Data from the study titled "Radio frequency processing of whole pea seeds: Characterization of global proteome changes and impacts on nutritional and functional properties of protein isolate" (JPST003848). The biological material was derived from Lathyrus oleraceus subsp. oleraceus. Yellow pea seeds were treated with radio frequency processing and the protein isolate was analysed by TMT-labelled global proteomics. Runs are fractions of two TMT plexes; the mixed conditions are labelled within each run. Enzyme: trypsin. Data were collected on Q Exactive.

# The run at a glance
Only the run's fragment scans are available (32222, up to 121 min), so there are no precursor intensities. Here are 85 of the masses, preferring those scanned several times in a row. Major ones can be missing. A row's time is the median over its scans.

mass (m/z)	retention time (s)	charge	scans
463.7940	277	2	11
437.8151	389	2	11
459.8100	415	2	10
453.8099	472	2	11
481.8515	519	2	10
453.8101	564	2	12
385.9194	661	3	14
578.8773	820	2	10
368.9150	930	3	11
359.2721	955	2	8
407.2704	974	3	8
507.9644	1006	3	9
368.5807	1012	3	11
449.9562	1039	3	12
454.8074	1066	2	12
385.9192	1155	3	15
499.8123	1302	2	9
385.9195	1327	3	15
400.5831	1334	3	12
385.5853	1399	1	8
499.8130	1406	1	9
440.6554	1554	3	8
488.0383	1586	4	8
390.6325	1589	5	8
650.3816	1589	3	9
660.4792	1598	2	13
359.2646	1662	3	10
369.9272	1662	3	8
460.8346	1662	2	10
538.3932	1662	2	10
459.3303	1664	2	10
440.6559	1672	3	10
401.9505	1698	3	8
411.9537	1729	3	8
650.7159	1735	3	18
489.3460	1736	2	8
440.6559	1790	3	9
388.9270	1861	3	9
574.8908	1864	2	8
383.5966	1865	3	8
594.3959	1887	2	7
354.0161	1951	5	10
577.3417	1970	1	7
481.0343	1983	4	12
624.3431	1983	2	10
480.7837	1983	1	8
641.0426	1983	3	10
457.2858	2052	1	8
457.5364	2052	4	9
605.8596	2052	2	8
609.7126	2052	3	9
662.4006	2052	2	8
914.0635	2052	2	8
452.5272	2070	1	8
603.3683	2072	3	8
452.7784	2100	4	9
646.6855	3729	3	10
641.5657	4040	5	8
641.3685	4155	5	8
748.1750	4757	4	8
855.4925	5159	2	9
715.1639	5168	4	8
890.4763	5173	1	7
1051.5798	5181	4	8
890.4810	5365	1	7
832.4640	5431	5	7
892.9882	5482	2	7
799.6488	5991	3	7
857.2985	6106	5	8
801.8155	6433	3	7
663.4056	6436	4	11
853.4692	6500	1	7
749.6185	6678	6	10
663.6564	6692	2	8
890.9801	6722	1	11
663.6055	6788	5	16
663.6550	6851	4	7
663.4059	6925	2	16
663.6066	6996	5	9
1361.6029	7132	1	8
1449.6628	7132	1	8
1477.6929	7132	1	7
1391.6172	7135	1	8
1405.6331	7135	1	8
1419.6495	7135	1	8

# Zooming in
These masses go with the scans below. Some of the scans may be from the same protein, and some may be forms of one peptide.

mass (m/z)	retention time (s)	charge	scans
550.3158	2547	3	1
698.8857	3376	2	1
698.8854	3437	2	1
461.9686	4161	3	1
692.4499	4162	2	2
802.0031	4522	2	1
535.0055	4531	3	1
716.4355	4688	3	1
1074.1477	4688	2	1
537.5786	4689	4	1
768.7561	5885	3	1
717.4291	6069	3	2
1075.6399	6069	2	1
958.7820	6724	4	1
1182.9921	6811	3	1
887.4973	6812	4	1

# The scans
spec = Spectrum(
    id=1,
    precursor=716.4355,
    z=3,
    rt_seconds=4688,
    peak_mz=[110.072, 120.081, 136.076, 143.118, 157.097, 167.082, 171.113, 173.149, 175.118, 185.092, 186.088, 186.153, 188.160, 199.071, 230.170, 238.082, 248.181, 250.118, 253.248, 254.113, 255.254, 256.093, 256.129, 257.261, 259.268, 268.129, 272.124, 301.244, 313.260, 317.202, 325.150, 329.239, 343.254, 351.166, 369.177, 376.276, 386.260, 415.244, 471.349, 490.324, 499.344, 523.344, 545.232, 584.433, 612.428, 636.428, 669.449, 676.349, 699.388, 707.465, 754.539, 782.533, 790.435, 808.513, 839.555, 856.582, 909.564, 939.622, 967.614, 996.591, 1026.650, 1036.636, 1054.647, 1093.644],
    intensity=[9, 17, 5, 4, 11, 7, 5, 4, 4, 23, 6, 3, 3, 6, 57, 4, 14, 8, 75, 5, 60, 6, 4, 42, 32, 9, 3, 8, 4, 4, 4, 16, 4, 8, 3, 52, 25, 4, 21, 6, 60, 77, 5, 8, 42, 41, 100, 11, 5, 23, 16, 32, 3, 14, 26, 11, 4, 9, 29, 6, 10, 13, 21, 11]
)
What each peak is: y1 +K(tmt) = 376.276; y2 +F = 523.344; y3 +L = 636.428; y4 +A = 707.465; y5 +T = 808.513; y6 +T = 909.564; y7 +S = 996.591; y8 +P = 1093.644; b1 +(tmt)-V = 329.239; b2 +G = 386.260; b3 +L = 499.344; b4 +I = 612.428; b5 +G = 669.449; b6 +L = 782.533; b7 +G = 839.555; b8 +Q = 967.614; b9 +S = 1054.647; b9-H2O = 1036.636; a1 = 301.244; a3 = 471.349; a4 = 584.433; a6 = 754.539; a8 = 939.622; a9 = 1026.650; int GL-CO = 143.118; int SP-CO = 157.097; int SP-H2O = 167.082; int GL = 171.113; int SP = 185.092; int GQ = 186.088; int SPS-H2O = 254.113; int SPS = 272.124; imm F = 120.081; tag ion = 230.170
Best match: (tmt)-VGLIGLGQSPSTTALFK(tmt) (confident)

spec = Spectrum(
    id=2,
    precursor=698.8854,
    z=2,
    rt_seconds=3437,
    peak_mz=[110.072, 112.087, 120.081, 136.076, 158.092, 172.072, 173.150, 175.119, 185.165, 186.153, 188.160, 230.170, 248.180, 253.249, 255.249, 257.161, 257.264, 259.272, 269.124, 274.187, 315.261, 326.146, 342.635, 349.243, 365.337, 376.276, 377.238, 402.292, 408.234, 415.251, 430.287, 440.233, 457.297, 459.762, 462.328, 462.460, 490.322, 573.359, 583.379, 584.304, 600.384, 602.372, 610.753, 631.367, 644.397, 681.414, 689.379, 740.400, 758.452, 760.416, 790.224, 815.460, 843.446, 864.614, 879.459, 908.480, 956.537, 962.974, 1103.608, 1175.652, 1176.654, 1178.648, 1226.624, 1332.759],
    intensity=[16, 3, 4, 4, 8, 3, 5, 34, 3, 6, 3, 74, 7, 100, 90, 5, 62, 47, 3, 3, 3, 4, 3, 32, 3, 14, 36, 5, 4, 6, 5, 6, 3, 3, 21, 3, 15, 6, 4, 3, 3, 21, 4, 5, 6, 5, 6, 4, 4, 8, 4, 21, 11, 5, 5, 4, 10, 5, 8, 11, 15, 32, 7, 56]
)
What each peak is: y1 +R = 175.119; y2 +V = 274.187; y6 = 689.379; y7 +A = 760.416; b1 +(tmt)-F = 377.238; b2 +I = 490.322; b6 = 879.459; y1-NH3 = 158.092; y2-NH3 = 257.161; y8-CH4SO = 843.446; y9-CH4SO = 956.537; b3-CH4SO = 573.359; b4-CH4SO = 644.397; b6-CH4SO = 815.460; a1 = 349.243; a2 = 462.328; imm R-NH3 = 112.087; imm F = 120.081; tag ion = 230.170
Best match: (tmt)-FIM(ox)ANGMLVR (confident)

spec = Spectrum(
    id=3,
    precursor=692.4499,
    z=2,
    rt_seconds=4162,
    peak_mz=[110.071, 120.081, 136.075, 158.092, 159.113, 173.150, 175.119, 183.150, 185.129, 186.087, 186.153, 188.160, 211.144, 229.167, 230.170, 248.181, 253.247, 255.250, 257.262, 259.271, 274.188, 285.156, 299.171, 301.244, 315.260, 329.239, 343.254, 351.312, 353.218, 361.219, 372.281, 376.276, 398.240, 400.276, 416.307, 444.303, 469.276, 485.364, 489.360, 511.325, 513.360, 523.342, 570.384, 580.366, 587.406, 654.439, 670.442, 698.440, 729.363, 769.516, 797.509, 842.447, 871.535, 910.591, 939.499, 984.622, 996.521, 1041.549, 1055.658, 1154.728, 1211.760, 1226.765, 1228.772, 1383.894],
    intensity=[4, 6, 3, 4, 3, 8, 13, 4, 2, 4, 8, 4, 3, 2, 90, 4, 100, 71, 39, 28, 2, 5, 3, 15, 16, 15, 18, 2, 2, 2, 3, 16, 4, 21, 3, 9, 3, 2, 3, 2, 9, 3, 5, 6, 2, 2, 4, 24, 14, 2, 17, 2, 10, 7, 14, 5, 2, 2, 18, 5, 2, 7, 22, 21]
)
What each peak is: y1 +R = 175.119; y2 +V = 274.188; y3 +S = 361.219; y8 = 871.535; y9 +I = 984.622; y10 +A = 1055.658; b1 +(tmt)-V = 329.239; b2 +A = 400.276; b3 +I = 513.360; b4 +G = 570.384; b5 +Q = 698.440; b6 +V = 797.509; b7 +L = 910.591; y1-NH3 = 158.092; a1 = 301.244; a2 = 372.281; a3 = 485.364; a5 = 670.442; a6 = 769.516; precursor = 1383.894; int GQV = 285.156; int IGQ = 299.171; int IGQV = 398.240; tag ion = 230.170
Best match: (tmt)-VAIGQVLLSVR (confident)

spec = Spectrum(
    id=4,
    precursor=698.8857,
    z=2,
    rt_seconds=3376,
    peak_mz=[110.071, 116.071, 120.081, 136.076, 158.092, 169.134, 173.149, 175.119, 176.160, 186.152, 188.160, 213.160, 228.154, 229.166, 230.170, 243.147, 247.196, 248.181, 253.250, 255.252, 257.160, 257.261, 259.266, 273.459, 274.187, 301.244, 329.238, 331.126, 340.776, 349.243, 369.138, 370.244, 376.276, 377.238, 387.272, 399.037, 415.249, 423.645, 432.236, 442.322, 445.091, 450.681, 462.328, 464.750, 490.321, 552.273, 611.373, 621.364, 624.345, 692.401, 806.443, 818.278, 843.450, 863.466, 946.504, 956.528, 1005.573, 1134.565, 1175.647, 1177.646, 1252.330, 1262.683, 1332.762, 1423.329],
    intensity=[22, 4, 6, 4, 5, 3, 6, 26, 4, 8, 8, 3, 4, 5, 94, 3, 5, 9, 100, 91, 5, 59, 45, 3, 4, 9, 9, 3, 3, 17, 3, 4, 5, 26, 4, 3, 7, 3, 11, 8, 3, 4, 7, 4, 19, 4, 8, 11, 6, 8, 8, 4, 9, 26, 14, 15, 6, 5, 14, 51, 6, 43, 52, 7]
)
Same precursor as scan 2. A modification may sit on another residue here, which would move the fragments between the two sites. The peaks in common include that scan's b1, b2, y1 and y2.
What each peak is: y1 +R = 175.119; y2 +V = 274.187; y3 +L = 387.272; b1 +(tmt)-F = 377.238; b2 +I = 490.321; b3 +M = 621.364; b4 +A = 692.401; b5 +N = 806.443; b6 +G = 863.466; y1-NH3 = 158.092; y2-NH3 = 257.160; y3-NH3 = 370.244; y8-CH4SO = 843.450; b7-CH4SO = 946.504; a1 = 349.243; a2 = 462.328; imm F = 120.081; tag ion = 230.170
Best match: (tmt)-FIMANGM(ox)LVR (confident)

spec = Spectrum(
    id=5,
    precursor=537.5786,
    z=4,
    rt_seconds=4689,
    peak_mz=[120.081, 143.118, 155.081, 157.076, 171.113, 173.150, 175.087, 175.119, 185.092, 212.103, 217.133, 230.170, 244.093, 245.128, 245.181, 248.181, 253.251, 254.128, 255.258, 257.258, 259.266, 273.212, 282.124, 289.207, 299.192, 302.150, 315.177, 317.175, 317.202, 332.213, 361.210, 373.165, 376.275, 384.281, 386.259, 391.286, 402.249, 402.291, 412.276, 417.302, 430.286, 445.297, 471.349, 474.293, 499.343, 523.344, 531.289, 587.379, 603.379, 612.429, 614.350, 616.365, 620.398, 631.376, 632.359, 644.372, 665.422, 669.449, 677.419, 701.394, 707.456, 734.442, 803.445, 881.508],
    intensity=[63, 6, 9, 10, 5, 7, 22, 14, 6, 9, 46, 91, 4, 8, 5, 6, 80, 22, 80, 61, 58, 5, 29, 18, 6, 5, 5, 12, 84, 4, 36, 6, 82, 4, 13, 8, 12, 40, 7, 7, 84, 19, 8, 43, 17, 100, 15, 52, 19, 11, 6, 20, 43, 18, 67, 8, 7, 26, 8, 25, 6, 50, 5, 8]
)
The same neutral mass as scan 1, at another charge and at about the same time. Shared peaks include scan 1's b2, b3, b4, b5, y1 and y2.
What each peak is: y1 +K(tmt) = 376.275; y2 +F = 523.344; b2 +(tmt)-VG = 386.259; b3 +L = 499.343; b4 +I = 612.429; b5 +G = 669.449; a3 = 471.349; imm F = 120.081; tag ion = 230.170
Best match: (tmt)-VGLIGLGQSPSTTALFK(tmt) (fairly confident)

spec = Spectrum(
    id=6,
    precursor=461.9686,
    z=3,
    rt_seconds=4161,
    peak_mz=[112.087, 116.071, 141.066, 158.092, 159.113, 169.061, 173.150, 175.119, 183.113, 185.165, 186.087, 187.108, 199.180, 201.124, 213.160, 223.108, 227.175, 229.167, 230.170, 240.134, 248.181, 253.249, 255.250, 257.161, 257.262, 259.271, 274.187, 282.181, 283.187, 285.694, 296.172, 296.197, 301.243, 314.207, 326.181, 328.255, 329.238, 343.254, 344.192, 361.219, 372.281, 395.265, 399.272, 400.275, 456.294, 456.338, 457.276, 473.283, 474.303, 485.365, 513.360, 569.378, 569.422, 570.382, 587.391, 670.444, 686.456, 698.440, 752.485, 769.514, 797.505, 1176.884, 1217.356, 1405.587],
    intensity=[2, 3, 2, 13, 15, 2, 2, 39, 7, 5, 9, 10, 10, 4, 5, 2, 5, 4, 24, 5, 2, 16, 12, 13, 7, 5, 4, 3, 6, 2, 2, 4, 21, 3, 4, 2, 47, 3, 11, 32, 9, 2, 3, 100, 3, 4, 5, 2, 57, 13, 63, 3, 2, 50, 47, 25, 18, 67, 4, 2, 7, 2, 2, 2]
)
The same neutral mass as scan 3, at another charge and at about the same time. Shared peaks include scan 3's b2, b3, b4, b5, b6, y1, y2 and y3.
What each peak is: y1 +R = 175.119; y2 +V = 274.187; y3 +S = 361.219; y4 +L = 474.303; y5 +L = 587.391; y6 +V = 686.456; b1 +(tmt)-V = 329.238; b2 +A = 400.275; b3 +I = 513.360; b4 +G = 570.382; b5 +Q = 698.440; b6 +V = 797.505; y1-NH3 = 158.092; y2-NH3 = 257.161; y3-NH3 = 344.192; y4-NH3 = 457.276; y5-H2O = 569.378; a1 = 301.243; a2 = 372.281; a3 = 485.365; a5 = 670.444; a6 = 769.514; precursor-NH3+++ = 456.294; int SV-CO = 159.113; int LS-H2O = 183.113; int VL-CO = 185.165; int GQ = 186.087; int SV = 187.108; int LL-CO = 199.180; int LS = 201.124; int VL = 213.160; int LL = 227.175; int LLS-H2O = 296.197; int LLS = 314.207; imm R-NH3 = 112.087; tag ion = 230.170
Best match: (tmt)-VAIGQVLLSVR (confident)

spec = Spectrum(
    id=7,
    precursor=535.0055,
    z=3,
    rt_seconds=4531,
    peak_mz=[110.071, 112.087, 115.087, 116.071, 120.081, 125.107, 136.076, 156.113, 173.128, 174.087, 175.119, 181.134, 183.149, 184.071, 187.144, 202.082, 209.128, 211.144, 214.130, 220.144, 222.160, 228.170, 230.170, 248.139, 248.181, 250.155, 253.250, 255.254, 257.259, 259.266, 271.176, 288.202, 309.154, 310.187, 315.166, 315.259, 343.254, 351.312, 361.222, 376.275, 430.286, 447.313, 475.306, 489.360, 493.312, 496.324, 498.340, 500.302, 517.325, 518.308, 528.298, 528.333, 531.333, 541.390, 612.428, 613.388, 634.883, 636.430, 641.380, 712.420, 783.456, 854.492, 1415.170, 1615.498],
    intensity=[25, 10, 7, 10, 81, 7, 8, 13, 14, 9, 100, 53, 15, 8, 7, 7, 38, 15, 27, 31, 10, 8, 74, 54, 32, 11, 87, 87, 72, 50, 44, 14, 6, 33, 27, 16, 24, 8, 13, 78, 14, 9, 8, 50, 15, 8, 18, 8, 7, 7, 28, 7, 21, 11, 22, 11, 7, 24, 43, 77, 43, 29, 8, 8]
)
What each peak is: y1 +K(tmt) = 376.275; y2 +L = 489.360; y3 +F = 636.430; b4 = 528.298; b5 +I = 641.380; b6 +A = 712.420; b7 +A = 783.456; b8 +A = 854.492; a4 = 500.302; a5 = 613.388; int GGS-H2O = 184.071; int GGS = 202.082; int GGSI = 315.166; imm F = 120.081; tag ion = 230.170
Best match: (tmt)-PGGSIAAALFLK(tmt) (confident)

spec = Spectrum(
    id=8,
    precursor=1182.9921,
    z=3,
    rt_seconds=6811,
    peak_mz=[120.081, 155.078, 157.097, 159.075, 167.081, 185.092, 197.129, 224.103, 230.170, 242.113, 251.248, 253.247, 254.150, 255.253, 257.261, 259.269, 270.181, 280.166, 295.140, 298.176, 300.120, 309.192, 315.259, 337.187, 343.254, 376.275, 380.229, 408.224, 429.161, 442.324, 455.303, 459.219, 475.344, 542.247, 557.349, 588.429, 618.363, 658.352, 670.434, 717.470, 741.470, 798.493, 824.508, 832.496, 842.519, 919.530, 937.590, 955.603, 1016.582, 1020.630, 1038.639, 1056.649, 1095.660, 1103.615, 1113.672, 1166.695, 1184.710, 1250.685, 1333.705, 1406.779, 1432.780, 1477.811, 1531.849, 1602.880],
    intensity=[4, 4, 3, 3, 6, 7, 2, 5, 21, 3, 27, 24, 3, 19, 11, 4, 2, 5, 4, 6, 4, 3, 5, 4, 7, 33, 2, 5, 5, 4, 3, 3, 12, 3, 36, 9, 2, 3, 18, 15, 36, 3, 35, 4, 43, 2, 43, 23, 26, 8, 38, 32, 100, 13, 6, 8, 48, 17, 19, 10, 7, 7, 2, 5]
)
What each peak is: y1 +K[+229.1629] = 376.275; y2 +V = 475.344; y3 +L = 588.429; y4 +E = 717.470; y5 +D = 832.496; y6 +S = 919.530; y7 +P = 1016.582; y8 +S = 1103.615; y9 +F = 1250.685; y11 +GV = 1406.779; y12 +A = 1477.811; b1 +[+229.1629]-I = 343.254; b2 +V = 442.324; b3 +D = 557.349; b4 +L = 670.434; b5 +A = 741.470; b6 +T = 842.519; b7 +L = 955.603; b8 +T = 1056.649; b9 +G = 1113.672; b10 +A = 1184.710; b11 +C[+45.9877] = 1333.705; b12 +V = 1432.780; b13 +V = 1531.849; b14 +A = 1602.880; b6-H2O = 824.508; b7-H2O = 937.590; b8-H2O = 1038.639; b9-H2O = 1095.660; b10-H2O = 1166.695; a1 = 315.259; int GV = 157.097; int TG = 159.075; int PS-H2O = 167.081; int PS = 185.092; int GPS-H2O = 224.103; int GPS = 242.113; int VVA = 270.181; int PSI-H2O = 280.166; int PSI = 298.176; int PSD = 300.120; int PSDE = 429.161; int PSDEL = 542.247; imm F = 120.081; tag ion = 230.170
Best match: [+229.1629]-IVDLATLTGAC[+45.9877]VVALGPSIAGVFSPSDELVK[+229.1629] (fairly confident)

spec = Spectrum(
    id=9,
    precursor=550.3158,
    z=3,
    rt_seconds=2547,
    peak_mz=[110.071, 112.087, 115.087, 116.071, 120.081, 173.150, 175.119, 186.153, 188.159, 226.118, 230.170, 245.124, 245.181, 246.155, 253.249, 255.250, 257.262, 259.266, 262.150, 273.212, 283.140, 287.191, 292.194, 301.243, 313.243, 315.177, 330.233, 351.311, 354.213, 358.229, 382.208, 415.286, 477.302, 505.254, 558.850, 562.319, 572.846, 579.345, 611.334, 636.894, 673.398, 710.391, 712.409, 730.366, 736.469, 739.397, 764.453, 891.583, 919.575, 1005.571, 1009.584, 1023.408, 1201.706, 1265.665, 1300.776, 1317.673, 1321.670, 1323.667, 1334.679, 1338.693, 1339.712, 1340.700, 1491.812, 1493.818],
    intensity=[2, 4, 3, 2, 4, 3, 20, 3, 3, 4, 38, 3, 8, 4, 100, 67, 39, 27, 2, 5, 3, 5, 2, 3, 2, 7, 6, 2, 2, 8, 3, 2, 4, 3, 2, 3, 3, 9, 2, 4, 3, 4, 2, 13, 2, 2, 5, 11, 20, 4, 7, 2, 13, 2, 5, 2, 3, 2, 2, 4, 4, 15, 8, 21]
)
What each peak is: y1 +R = 175.119; y2 +A = 246.155; y5 +GVC = 505.254; y7 +PQ = 730.366; b1 +[+229.1629]-G = 287.191; b2 +A = 358.229; b4 +FG = 562.319; b5 +K[+229.1629] = 919.575; b7++ +PQ = 572.846; b8 +G = 1201.706; b9 +V = 1300.776; a2 = 330.233; a3 = 477.302; a5 = 891.583; imm R-NH3 = 112.087; imm F = 120.081; tag ion = 230.170
Best match: [+229.1629]-GAFGK[+229.1629]PQGVCAR (fairly confident)

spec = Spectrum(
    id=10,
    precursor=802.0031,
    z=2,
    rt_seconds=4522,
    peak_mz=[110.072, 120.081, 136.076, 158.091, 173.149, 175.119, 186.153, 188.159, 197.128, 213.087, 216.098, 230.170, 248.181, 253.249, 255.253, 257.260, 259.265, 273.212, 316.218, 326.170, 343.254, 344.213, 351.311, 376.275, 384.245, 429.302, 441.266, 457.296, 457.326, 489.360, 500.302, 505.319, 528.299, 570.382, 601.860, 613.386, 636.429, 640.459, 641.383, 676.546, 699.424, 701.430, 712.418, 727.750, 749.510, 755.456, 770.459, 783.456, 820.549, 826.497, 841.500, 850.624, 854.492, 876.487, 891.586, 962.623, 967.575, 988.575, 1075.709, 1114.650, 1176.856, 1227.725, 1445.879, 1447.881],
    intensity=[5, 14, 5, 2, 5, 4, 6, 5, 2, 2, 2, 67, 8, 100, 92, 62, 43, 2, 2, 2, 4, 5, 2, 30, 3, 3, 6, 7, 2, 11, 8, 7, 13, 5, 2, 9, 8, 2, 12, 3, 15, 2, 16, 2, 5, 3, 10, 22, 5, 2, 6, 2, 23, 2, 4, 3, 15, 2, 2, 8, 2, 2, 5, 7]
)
The same neutral mass as scan 7, in a different charge state and at about the same time. The peaks in common include that scan's b4, b5, b6, b7, b8, y1, y2 and y3.
What each peak is: y1 +K(tmt) = 376.275; y2 +L = 489.360; y3 +F = 636.429; y4 +L = 749.510; y5 +A = 820.549; y6 +A = 891.586; y7 +A = 962.623; y8 +I = 1075.709; b2 +(tmt)-PG = 384.245; b3 +G = 441.266; b4 +S = 528.299; b5 +I = 641.383; b6 +A = 712.418; b7 +A = 783.456; b8 +A = 854.492; b9 +L = 967.575; b10 +F = 1114.650; b11 +L = 1227.725; a4 = 500.302; a5 = 613.386; a7 = 755.456; a8 = 826.497; imm F = 120.081; tag ion = 230.170
Best match: (tmt)-PGGSIAAALFLK(tmt) (confident)

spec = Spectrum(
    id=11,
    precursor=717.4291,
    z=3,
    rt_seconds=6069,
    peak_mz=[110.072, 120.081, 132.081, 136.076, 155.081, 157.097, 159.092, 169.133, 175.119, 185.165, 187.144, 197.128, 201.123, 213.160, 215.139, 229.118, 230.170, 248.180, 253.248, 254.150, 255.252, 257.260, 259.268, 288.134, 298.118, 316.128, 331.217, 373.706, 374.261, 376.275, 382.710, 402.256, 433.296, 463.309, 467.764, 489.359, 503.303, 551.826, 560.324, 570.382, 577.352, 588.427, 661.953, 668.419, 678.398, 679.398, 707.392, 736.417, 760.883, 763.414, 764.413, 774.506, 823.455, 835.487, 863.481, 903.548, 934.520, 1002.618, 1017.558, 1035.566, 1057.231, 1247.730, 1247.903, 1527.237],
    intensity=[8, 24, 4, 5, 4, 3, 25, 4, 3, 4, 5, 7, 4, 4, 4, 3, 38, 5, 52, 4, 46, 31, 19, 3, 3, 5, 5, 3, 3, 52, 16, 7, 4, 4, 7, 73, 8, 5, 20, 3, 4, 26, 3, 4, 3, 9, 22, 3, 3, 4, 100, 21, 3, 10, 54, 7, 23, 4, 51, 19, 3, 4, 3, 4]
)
What each peak is: y1 +K(tmt) = 376.275; y2 +L = 489.359; y3 +V = 588.427; y4 +W = 774.506; y5 +E = 903.548; y6 +V = 1002.618; b1 +(tmt)-T = 331.217; b2 +A = 402.256; b3 +T = 503.303; b4 +G = 560.324; b5 +F = 707.392; b6 +G = 764.413; b7 +V = 863.481; b8 +A = 934.520; b9 +T = 1035.566; b9-H2O = 1017.558; a2 = 374.261; a5 = 679.398; a6 = 736.417; a7 = 835.487; int GV = 157.097; int LV-CO = 185.165; int TL-CO = 187.144; int TL-H2O = 197.128; int VE-CO = 201.123; int LV = 213.160; int TL = 215.139; int VE = 229.118; int EW-CO = 288.134; int EW-H2O = 298.118; int EW = 316.128; imm F = 120.081; imm W = 159.092; tag ion = 230.170
Best match: (tmt)-TATGFGVATLVEWVLK(tmt) (confident)

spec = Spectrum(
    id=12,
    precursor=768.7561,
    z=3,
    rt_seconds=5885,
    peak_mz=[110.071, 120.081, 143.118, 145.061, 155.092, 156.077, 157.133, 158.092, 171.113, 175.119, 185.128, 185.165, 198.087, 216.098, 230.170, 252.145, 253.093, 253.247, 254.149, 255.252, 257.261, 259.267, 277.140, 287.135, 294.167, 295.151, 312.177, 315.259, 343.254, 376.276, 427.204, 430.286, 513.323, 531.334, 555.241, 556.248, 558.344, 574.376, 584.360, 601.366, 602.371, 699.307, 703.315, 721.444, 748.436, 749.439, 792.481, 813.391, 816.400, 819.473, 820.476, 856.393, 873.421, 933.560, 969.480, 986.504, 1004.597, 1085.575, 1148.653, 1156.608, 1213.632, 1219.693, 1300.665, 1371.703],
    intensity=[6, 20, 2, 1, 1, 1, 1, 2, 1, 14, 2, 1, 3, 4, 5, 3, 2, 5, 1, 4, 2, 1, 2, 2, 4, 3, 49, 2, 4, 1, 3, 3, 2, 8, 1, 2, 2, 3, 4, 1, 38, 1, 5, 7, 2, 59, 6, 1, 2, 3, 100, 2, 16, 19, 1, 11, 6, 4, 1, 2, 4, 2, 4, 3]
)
What each peak is: y1 +R = 175.119; y2 +H = 312.177; y3 +D = 427.204; y4 +E = 556.248; y5 +F = 703.315; y6 +L = 816.400; y7 +G = 873.421; y8 +L = 986.504; y9 +V = 1085.575; y10 +A = 1156.608; y11 +G = 1213.632; y12 +S = 1300.665; y13 +A = 1371.703; b1 +(tmt)-L = 343.254; b2 +S = 430.286; b3 +T = 531.334; b4 +A = 602.371; b5 +F = 749.439; b6 +A = 820.476; b7 +I = 933.560; b8 +A = 1004.597; b10 +SG = 1148.653; b11 +A = 1219.693; y1-NH3 = 158.092; y2-H2O = 294.167; y2-NH3 = 295.151; y7-NH3 = 856.393; y8-NH3 = 969.480; b3-H2O = 513.323; b4-H2O = 584.360; a1 = 315.259; a4 = 574.376; a5 = 721.444; a6 = 792.481; int AV-CO = 143.118; int SG = 145.061; int AI-CO = 157.133; int AV = 171.113; int AI = 185.128; int ASG-H2O = 198.087; int ASG = 216.098; int DH = 253.093; int ASGA = 287.135; imm H = 110.071; imm F = 120.081; tag ion = 230.170
Best match: (tmt)-LSTAFAIASGAVLGLFEDHR (confident)

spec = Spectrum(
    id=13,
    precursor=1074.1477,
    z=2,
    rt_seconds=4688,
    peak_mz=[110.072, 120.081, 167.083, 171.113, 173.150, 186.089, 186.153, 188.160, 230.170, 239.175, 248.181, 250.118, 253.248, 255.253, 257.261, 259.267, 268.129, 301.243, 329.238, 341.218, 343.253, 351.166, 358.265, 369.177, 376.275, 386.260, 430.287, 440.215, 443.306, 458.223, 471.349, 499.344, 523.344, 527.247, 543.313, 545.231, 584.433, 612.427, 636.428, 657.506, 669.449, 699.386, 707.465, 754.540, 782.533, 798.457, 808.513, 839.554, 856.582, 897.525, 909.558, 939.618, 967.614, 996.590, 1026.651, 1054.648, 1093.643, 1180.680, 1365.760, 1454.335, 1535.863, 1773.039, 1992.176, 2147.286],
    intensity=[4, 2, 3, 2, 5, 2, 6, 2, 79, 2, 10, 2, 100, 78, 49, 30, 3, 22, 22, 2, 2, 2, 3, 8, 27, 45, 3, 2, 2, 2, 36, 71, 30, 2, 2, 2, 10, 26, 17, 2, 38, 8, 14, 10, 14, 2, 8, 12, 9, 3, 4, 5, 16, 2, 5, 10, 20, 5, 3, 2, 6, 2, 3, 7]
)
The same neutral mass as scan 1, in a different charge state and at about the same time. Shared peaks include scan 1's y1, y2, y3, y4, y5, y6, y7 and y8.
What each peak is: y1 +K(tmt) = 376.275; y2 +F = 523.344; y3 +L = 636.428; y4 +A = 707.465; y5 +T = 808.513; y6 +T = 909.558; y7 +S = 996.590; y8 +P = 1093.643; y9 +S = 1180.680; y11 +GQ = 1365.760; y13 +GL = 1535.863; b1 +(tmt)-V = 329.238; b2 +G = 386.260; b3 +L = 499.344; b4 +I = 612.427; b5 +G = 669.449; b6 +L = 782.533; b7 +G = 839.554; b8 +Q = 967.614; b9 +S = 1054.648; a1 = 301.243; a2 = 358.265; a3 = 471.349; a4 = 584.433; a6 = 754.540; a8 = 939.618; a9 = 1026.651; precursor = 2147.286; int GL = 171.113; int GQ = 186.089; int GLIG = 341.218; int PSTTA = 458.223; imm F = 120.081; tag ion = 230.170
Best match: (tmt)-VGLIGLGQSPSTTALFK(tmt) (confident)

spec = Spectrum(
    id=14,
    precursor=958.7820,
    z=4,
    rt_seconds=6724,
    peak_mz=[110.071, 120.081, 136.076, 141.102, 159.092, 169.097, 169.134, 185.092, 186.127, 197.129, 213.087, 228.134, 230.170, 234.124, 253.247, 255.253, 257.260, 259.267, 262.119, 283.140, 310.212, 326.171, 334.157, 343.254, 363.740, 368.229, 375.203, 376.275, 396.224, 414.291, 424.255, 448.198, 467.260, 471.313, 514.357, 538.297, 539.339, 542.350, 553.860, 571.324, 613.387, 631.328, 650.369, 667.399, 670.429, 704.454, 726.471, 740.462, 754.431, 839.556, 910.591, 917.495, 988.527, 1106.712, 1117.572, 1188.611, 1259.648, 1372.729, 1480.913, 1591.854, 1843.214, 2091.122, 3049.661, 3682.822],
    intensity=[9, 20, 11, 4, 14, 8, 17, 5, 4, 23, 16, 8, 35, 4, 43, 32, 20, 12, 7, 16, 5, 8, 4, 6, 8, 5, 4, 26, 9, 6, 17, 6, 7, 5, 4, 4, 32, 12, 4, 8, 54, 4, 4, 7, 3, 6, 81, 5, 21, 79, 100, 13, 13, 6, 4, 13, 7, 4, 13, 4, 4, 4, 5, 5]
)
What each peak is: y1 +K(tmt) = 376.275; y2 +Y = 539.339; y3 +Q = 667.399; y4 +S = 754.431; y5 +Y = 917.495; y6 +A = 988.527; y7 +E = 1117.572; y8 +A = 1188.611; y9 +A = 1259.648; y10 +L = 1372.729; b1 +(tmt)-L = 343.254; b2 +A = 414.291; b3 +G = 471.313; b4 +A = 542.350; b5 +A = 613.387; b6 +L = 726.471; b7 +L = 839.556; b8 +A = 910.591; b10 +PV = 1106.712; b13 +INF = 1480.913; y3-NH3 = 650.369; a4 = 514.357; int AP-CO = 141.102; int AP = 169.097; int PV-CO = 169.134; int PD-CO = 185.092; int PV = 197.129; int PD = 213.087; int IN = 228.134; int NF-CO = 234.124; int NF = 262.119; int PAN = 283.140; int PVI = 310.212; int PDL = 326.171; int FW = 334.157; int INF = 375.203; int LPAN = 396.224; int PVIN = 424.255; int NFW = 448.198; int PANLA = 467.260; int PANLAA = 538.297; int PVINF = 571.324; imm F = 120.081; imm Y = 136.076; imm W = 159.092; tag ion = 230.170
Best match: (tmt)-LAGAALLAPVINFWWPDLPANLAAEAYSQYK(tmt) (confident)

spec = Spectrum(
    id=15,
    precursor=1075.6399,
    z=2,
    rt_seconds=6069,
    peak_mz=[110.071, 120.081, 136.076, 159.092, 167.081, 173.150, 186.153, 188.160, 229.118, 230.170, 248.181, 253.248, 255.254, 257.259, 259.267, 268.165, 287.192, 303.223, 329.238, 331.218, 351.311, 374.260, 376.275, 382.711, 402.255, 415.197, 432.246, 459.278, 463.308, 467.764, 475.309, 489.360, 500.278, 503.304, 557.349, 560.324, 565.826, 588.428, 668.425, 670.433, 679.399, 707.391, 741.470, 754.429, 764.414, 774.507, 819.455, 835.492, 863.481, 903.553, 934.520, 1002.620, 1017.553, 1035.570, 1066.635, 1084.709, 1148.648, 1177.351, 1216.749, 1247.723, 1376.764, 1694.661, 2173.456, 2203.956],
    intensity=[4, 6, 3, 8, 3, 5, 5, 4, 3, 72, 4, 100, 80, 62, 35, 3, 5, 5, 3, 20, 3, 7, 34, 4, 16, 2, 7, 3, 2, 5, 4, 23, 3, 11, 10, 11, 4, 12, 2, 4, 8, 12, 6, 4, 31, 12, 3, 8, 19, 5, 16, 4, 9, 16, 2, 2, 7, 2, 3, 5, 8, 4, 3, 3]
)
Same neutral mass as scan 11, at another charge and at about the same time. Shared peaks include that scan's b8, b9, y1, y2, y3, y4, y5 and y6.
What each peak is: y1 +K(tmt) = 376.275; y2 +L = 489.360; y3 +V = 588.428; y4 +W = 774.507; y5 +E = 903.553; y6 +V = 1002.620; y8 +TL = 1216.749; b1 +(tmt)-T = 331.218; b2 +A = 402.255; b3 +T = 503.304; b4 +G = 560.324; b5 +F = 707.391; b6 +G = 764.414; b7 +V = 863.481; b8 +A = 934.520; b9 +T = 1035.570; b10 +L = 1148.648; b11 +V = 1247.723; b12 +E = 1376.764; b9-H2O = 1017.553; a1 = 303.223; a2 = 374.260; a3 = 475.309; a5 = 679.399; a7 = 835.492; precursor-H2O++ = 1066.635; int VEW = 415.197; imm F = 120.081; imm W = 159.092; tag ion = 230.170
Best match: (tmt)-TATGFGVATLVEWVLK(tmt) (confident)

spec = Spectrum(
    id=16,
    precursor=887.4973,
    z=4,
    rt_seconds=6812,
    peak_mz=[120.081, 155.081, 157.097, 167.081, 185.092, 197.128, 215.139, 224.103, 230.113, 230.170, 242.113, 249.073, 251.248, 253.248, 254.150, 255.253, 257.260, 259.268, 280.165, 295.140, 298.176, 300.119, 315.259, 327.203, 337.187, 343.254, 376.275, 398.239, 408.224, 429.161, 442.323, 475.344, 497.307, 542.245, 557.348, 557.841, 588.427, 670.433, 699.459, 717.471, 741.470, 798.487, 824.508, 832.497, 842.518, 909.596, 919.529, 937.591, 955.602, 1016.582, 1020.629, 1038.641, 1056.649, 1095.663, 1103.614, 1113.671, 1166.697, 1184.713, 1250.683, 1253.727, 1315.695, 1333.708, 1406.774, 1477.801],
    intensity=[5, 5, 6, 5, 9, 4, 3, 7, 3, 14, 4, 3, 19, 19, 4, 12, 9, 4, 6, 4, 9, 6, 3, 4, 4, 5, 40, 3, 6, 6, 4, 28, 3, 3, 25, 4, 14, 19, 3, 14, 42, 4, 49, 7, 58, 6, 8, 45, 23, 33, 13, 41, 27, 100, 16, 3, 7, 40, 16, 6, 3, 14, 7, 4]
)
The same neutral mass as scan 8, in a different charge state and at about the same time. Shared peaks include scan 8's y4, y5, y6, y7, y8, y9, y11 and y12.
What each peak is: y1 +K[+229.1629] = 376.275; y2 +V = 475.344; y3 +L = 588.427; y4 +E = 717.471; y5 +D = 832.497; y6 +S = 919.529; y7 +P = 1016.582; y8 +S = 1103.614; y9 +F = 1250.683; y11 +GV = 1406.774; y12 +A = 1477.801; b1 +[+229.1629]-I = 343.254; b2 +V = 442.323; b3 +D = 557.348; b4 +L = 670.433; b5 +A = 741.470; b6 +T = 842.518; b7 +L = 955.602; b8 +T = 1056.649; b9 +G = 1113.671; b10 +A = 1184.713; b11 +C[+45.9877] = 1333.708; y4-H2O = 699.459; b6-H2O = 824.508; b7-H2O = 937.591; b8-H2O = 1038.641; b9-H2O = 1095.663; b10-H2O = 1166.697; b11-H2O = 1315.695; a1 = 315.259; int GP = 155.081; int GV = 157.097; int PS-H2O = 167.081; int PS = 185.092; int TL-H2O = 197.128; int TL = 215.139; int GPS-H2O = 224.103; int TGA = 230.113; int GPS = 242.113; int C[+45.9877]V = 249.073; int PSI-H2O = 280.165; int PSI = 298.176; int PSD = 300.119; int PSDE = 429.161; int PSDEL = 542.245; imm F = 120.081; tag ion = 230.170
Best match: [+229.1629]-IVDLATLTGAC[+45.9877]VVALGPSIAGVFSPSDELVK[+229.1629] (fairly confident)

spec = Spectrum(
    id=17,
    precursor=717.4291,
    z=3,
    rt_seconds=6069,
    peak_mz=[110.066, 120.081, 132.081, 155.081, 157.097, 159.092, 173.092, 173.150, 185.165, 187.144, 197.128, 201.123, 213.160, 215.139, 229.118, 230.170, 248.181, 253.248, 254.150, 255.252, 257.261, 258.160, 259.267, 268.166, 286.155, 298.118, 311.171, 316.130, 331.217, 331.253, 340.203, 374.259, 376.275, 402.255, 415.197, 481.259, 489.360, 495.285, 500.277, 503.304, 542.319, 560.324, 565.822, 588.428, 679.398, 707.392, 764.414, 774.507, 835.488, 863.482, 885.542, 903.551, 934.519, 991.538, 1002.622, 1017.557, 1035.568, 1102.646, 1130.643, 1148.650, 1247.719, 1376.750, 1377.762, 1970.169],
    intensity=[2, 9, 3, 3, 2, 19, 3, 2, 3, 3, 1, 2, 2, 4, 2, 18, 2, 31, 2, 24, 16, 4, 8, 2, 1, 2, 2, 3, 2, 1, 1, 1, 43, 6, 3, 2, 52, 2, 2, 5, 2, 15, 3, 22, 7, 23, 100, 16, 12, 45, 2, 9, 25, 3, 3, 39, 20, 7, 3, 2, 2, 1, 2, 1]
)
Same precursor as scan 11 and at about the same time. Shared peaks include that scan's b8, b9, y1, y2, y3, y4, y5 and y6.
What each peak is: y1 +K(tmt) = 376.275; y2 +L = 489.360; y3 +V = 588.428; y4 +W = 774.507; y5 +E = 903.551; y6 +V = 1002.622; b1 +(tmt)-T = 331.217; b2 +A = 402.255; b3 +T = 503.304; b4 +G = 560.324; b5 +F = 707.392; b6 +G = 764.414; b7 +V = 863.482; b8 +A = 934.519; b9 +T = 1035.568; b10 +L = 1148.650; b11 +V = 1247.719; b12 +E = 1376.750; y5-H2O = 885.542; b4-H2O = 542.319; b9-H2O = 1017.557; b10-H2O = 1130.643; a2 = 374.259; a5 = 679.398; a7 = 835.488; int AT-H2O = 155.081; int GV = 157.097; int AT = 173.092; int LV-CO = 185.165; int TL-CO = 187.144; int TL-H2O = 197.128; int VE-CO = 201.123; int LV = 213.160; int TL = 215.139; int VE = 229.118; int WV-CO = 258.160; int WV = 286.155; int EW-H2O = 298.118; int EW = 316.130; int VEW = 415.197; imm F = 120.081; imm W = 159.092; tag ion = 230.170; b12 13C = 1377.762
Best match: (tmt)-TATGFGVATLVEWVLK(tmt) (confident)

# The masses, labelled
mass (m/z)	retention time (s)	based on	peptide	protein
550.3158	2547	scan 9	[+229.1629]-GAFGK[+229.1629]PQGVCAR	60S ribosomal protein L10 (A0A9D5B626)
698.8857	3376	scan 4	(tmt)-FIMANGM(ox)LVR	Guanosine nucleotide diphosphate dissociation inhibitor (A0A9D4VKR1)
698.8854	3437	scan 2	(tmt)-FIM(ox)ANGMLVR	Guanosine nucleotide diphosphate dissociation inhibitor (A0A9D4VKR1)
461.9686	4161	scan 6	(tmt)-VAIGQVLLSVR	60S ribosomal protein L10 (A0A9D5B626)
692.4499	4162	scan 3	(tmt)-VAIGQVLLSVR	60S ribosomal protein L10 (A0A9D5B626)
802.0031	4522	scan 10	(tmt)-PGGSIAAALFLK(tmt)	Cytosol aminopeptidase domain-containing protein (A0A9D4X719)
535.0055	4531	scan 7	(tmt)-PGGSIAAALFLK(tmt)	Cytosol aminopeptidase domain-containing protein (A0A9D4X719)
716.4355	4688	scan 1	(tmt)-VGLIGLGQSPSTTALFK(tmt)	Cytosol aminopeptidase domain-containing protein (A0A9D4X719)
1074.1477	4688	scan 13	(tmt)-VGLIGLGQSPSTTALFK(tmt)	Cytosol aminopeptidase domain-containing protein (A0A9D4X719)
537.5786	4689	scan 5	(tmt)-VGLIGLGQSPSTTALFK(tmt)	Cytosol aminopeptidase domain-containing protein (A0A9D4X719)
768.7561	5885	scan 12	(tmt)-LSTAFAIASGAVLGLFEDHR	Cytosol aminopeptidase domain-containing protein (A0A9D4X719)
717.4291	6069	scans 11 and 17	(tmt)-TATGFGVATLVEWVLK(tmt)	Cytosol aminopeptidase domain-containing protein (A0A9D4X719)
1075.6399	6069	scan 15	(tmt)-TATGFGVATLVEWVLK(tmt)	Cytosol aminopeptidase domain-containing protein (A0A9D4X719)
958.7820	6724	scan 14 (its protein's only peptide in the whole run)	(tmt)-LAGAALLAPVINFWWPDLPANLAAEAYSQYK(tmt)	AB hydrolase-1 domain-containing protein (A0A9D4XHY4) (rests on one peptide)
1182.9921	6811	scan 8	[+229.1629]-IVDLATLTGAC[+45.9877]VVALGPSIAGVFSPSDELVK[+229.1629]	Cytosol aminopeptidase domain-containing protein (A0A9D4X719)
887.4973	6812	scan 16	[+229.1629]-IVDLATLTGAC[+45.9877]VVALGPSIAGVFSPSDELVK[+229.1629]	Cytosol aminopeptidase domain-containing protein (A0A9D4X719)

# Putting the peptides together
- Scans 1, 5, 7, 8, 10, 11, 12, 13, 15, 16 and 17: 5 peptides of Cytosol aminopeptidase domain-containing protein (KIW84_040262, A0A9D4X719). These scans cover residues 150-166, 200-219, 450-480, 520-531 and 556-571 of its 574 residues.
- Scans 3, 6 and 9: 2 peptides of 60S ribosomal protein L10 (KIW84_021974, A0A9D5B626). These scans cover residues 206-228 of its 311 residues.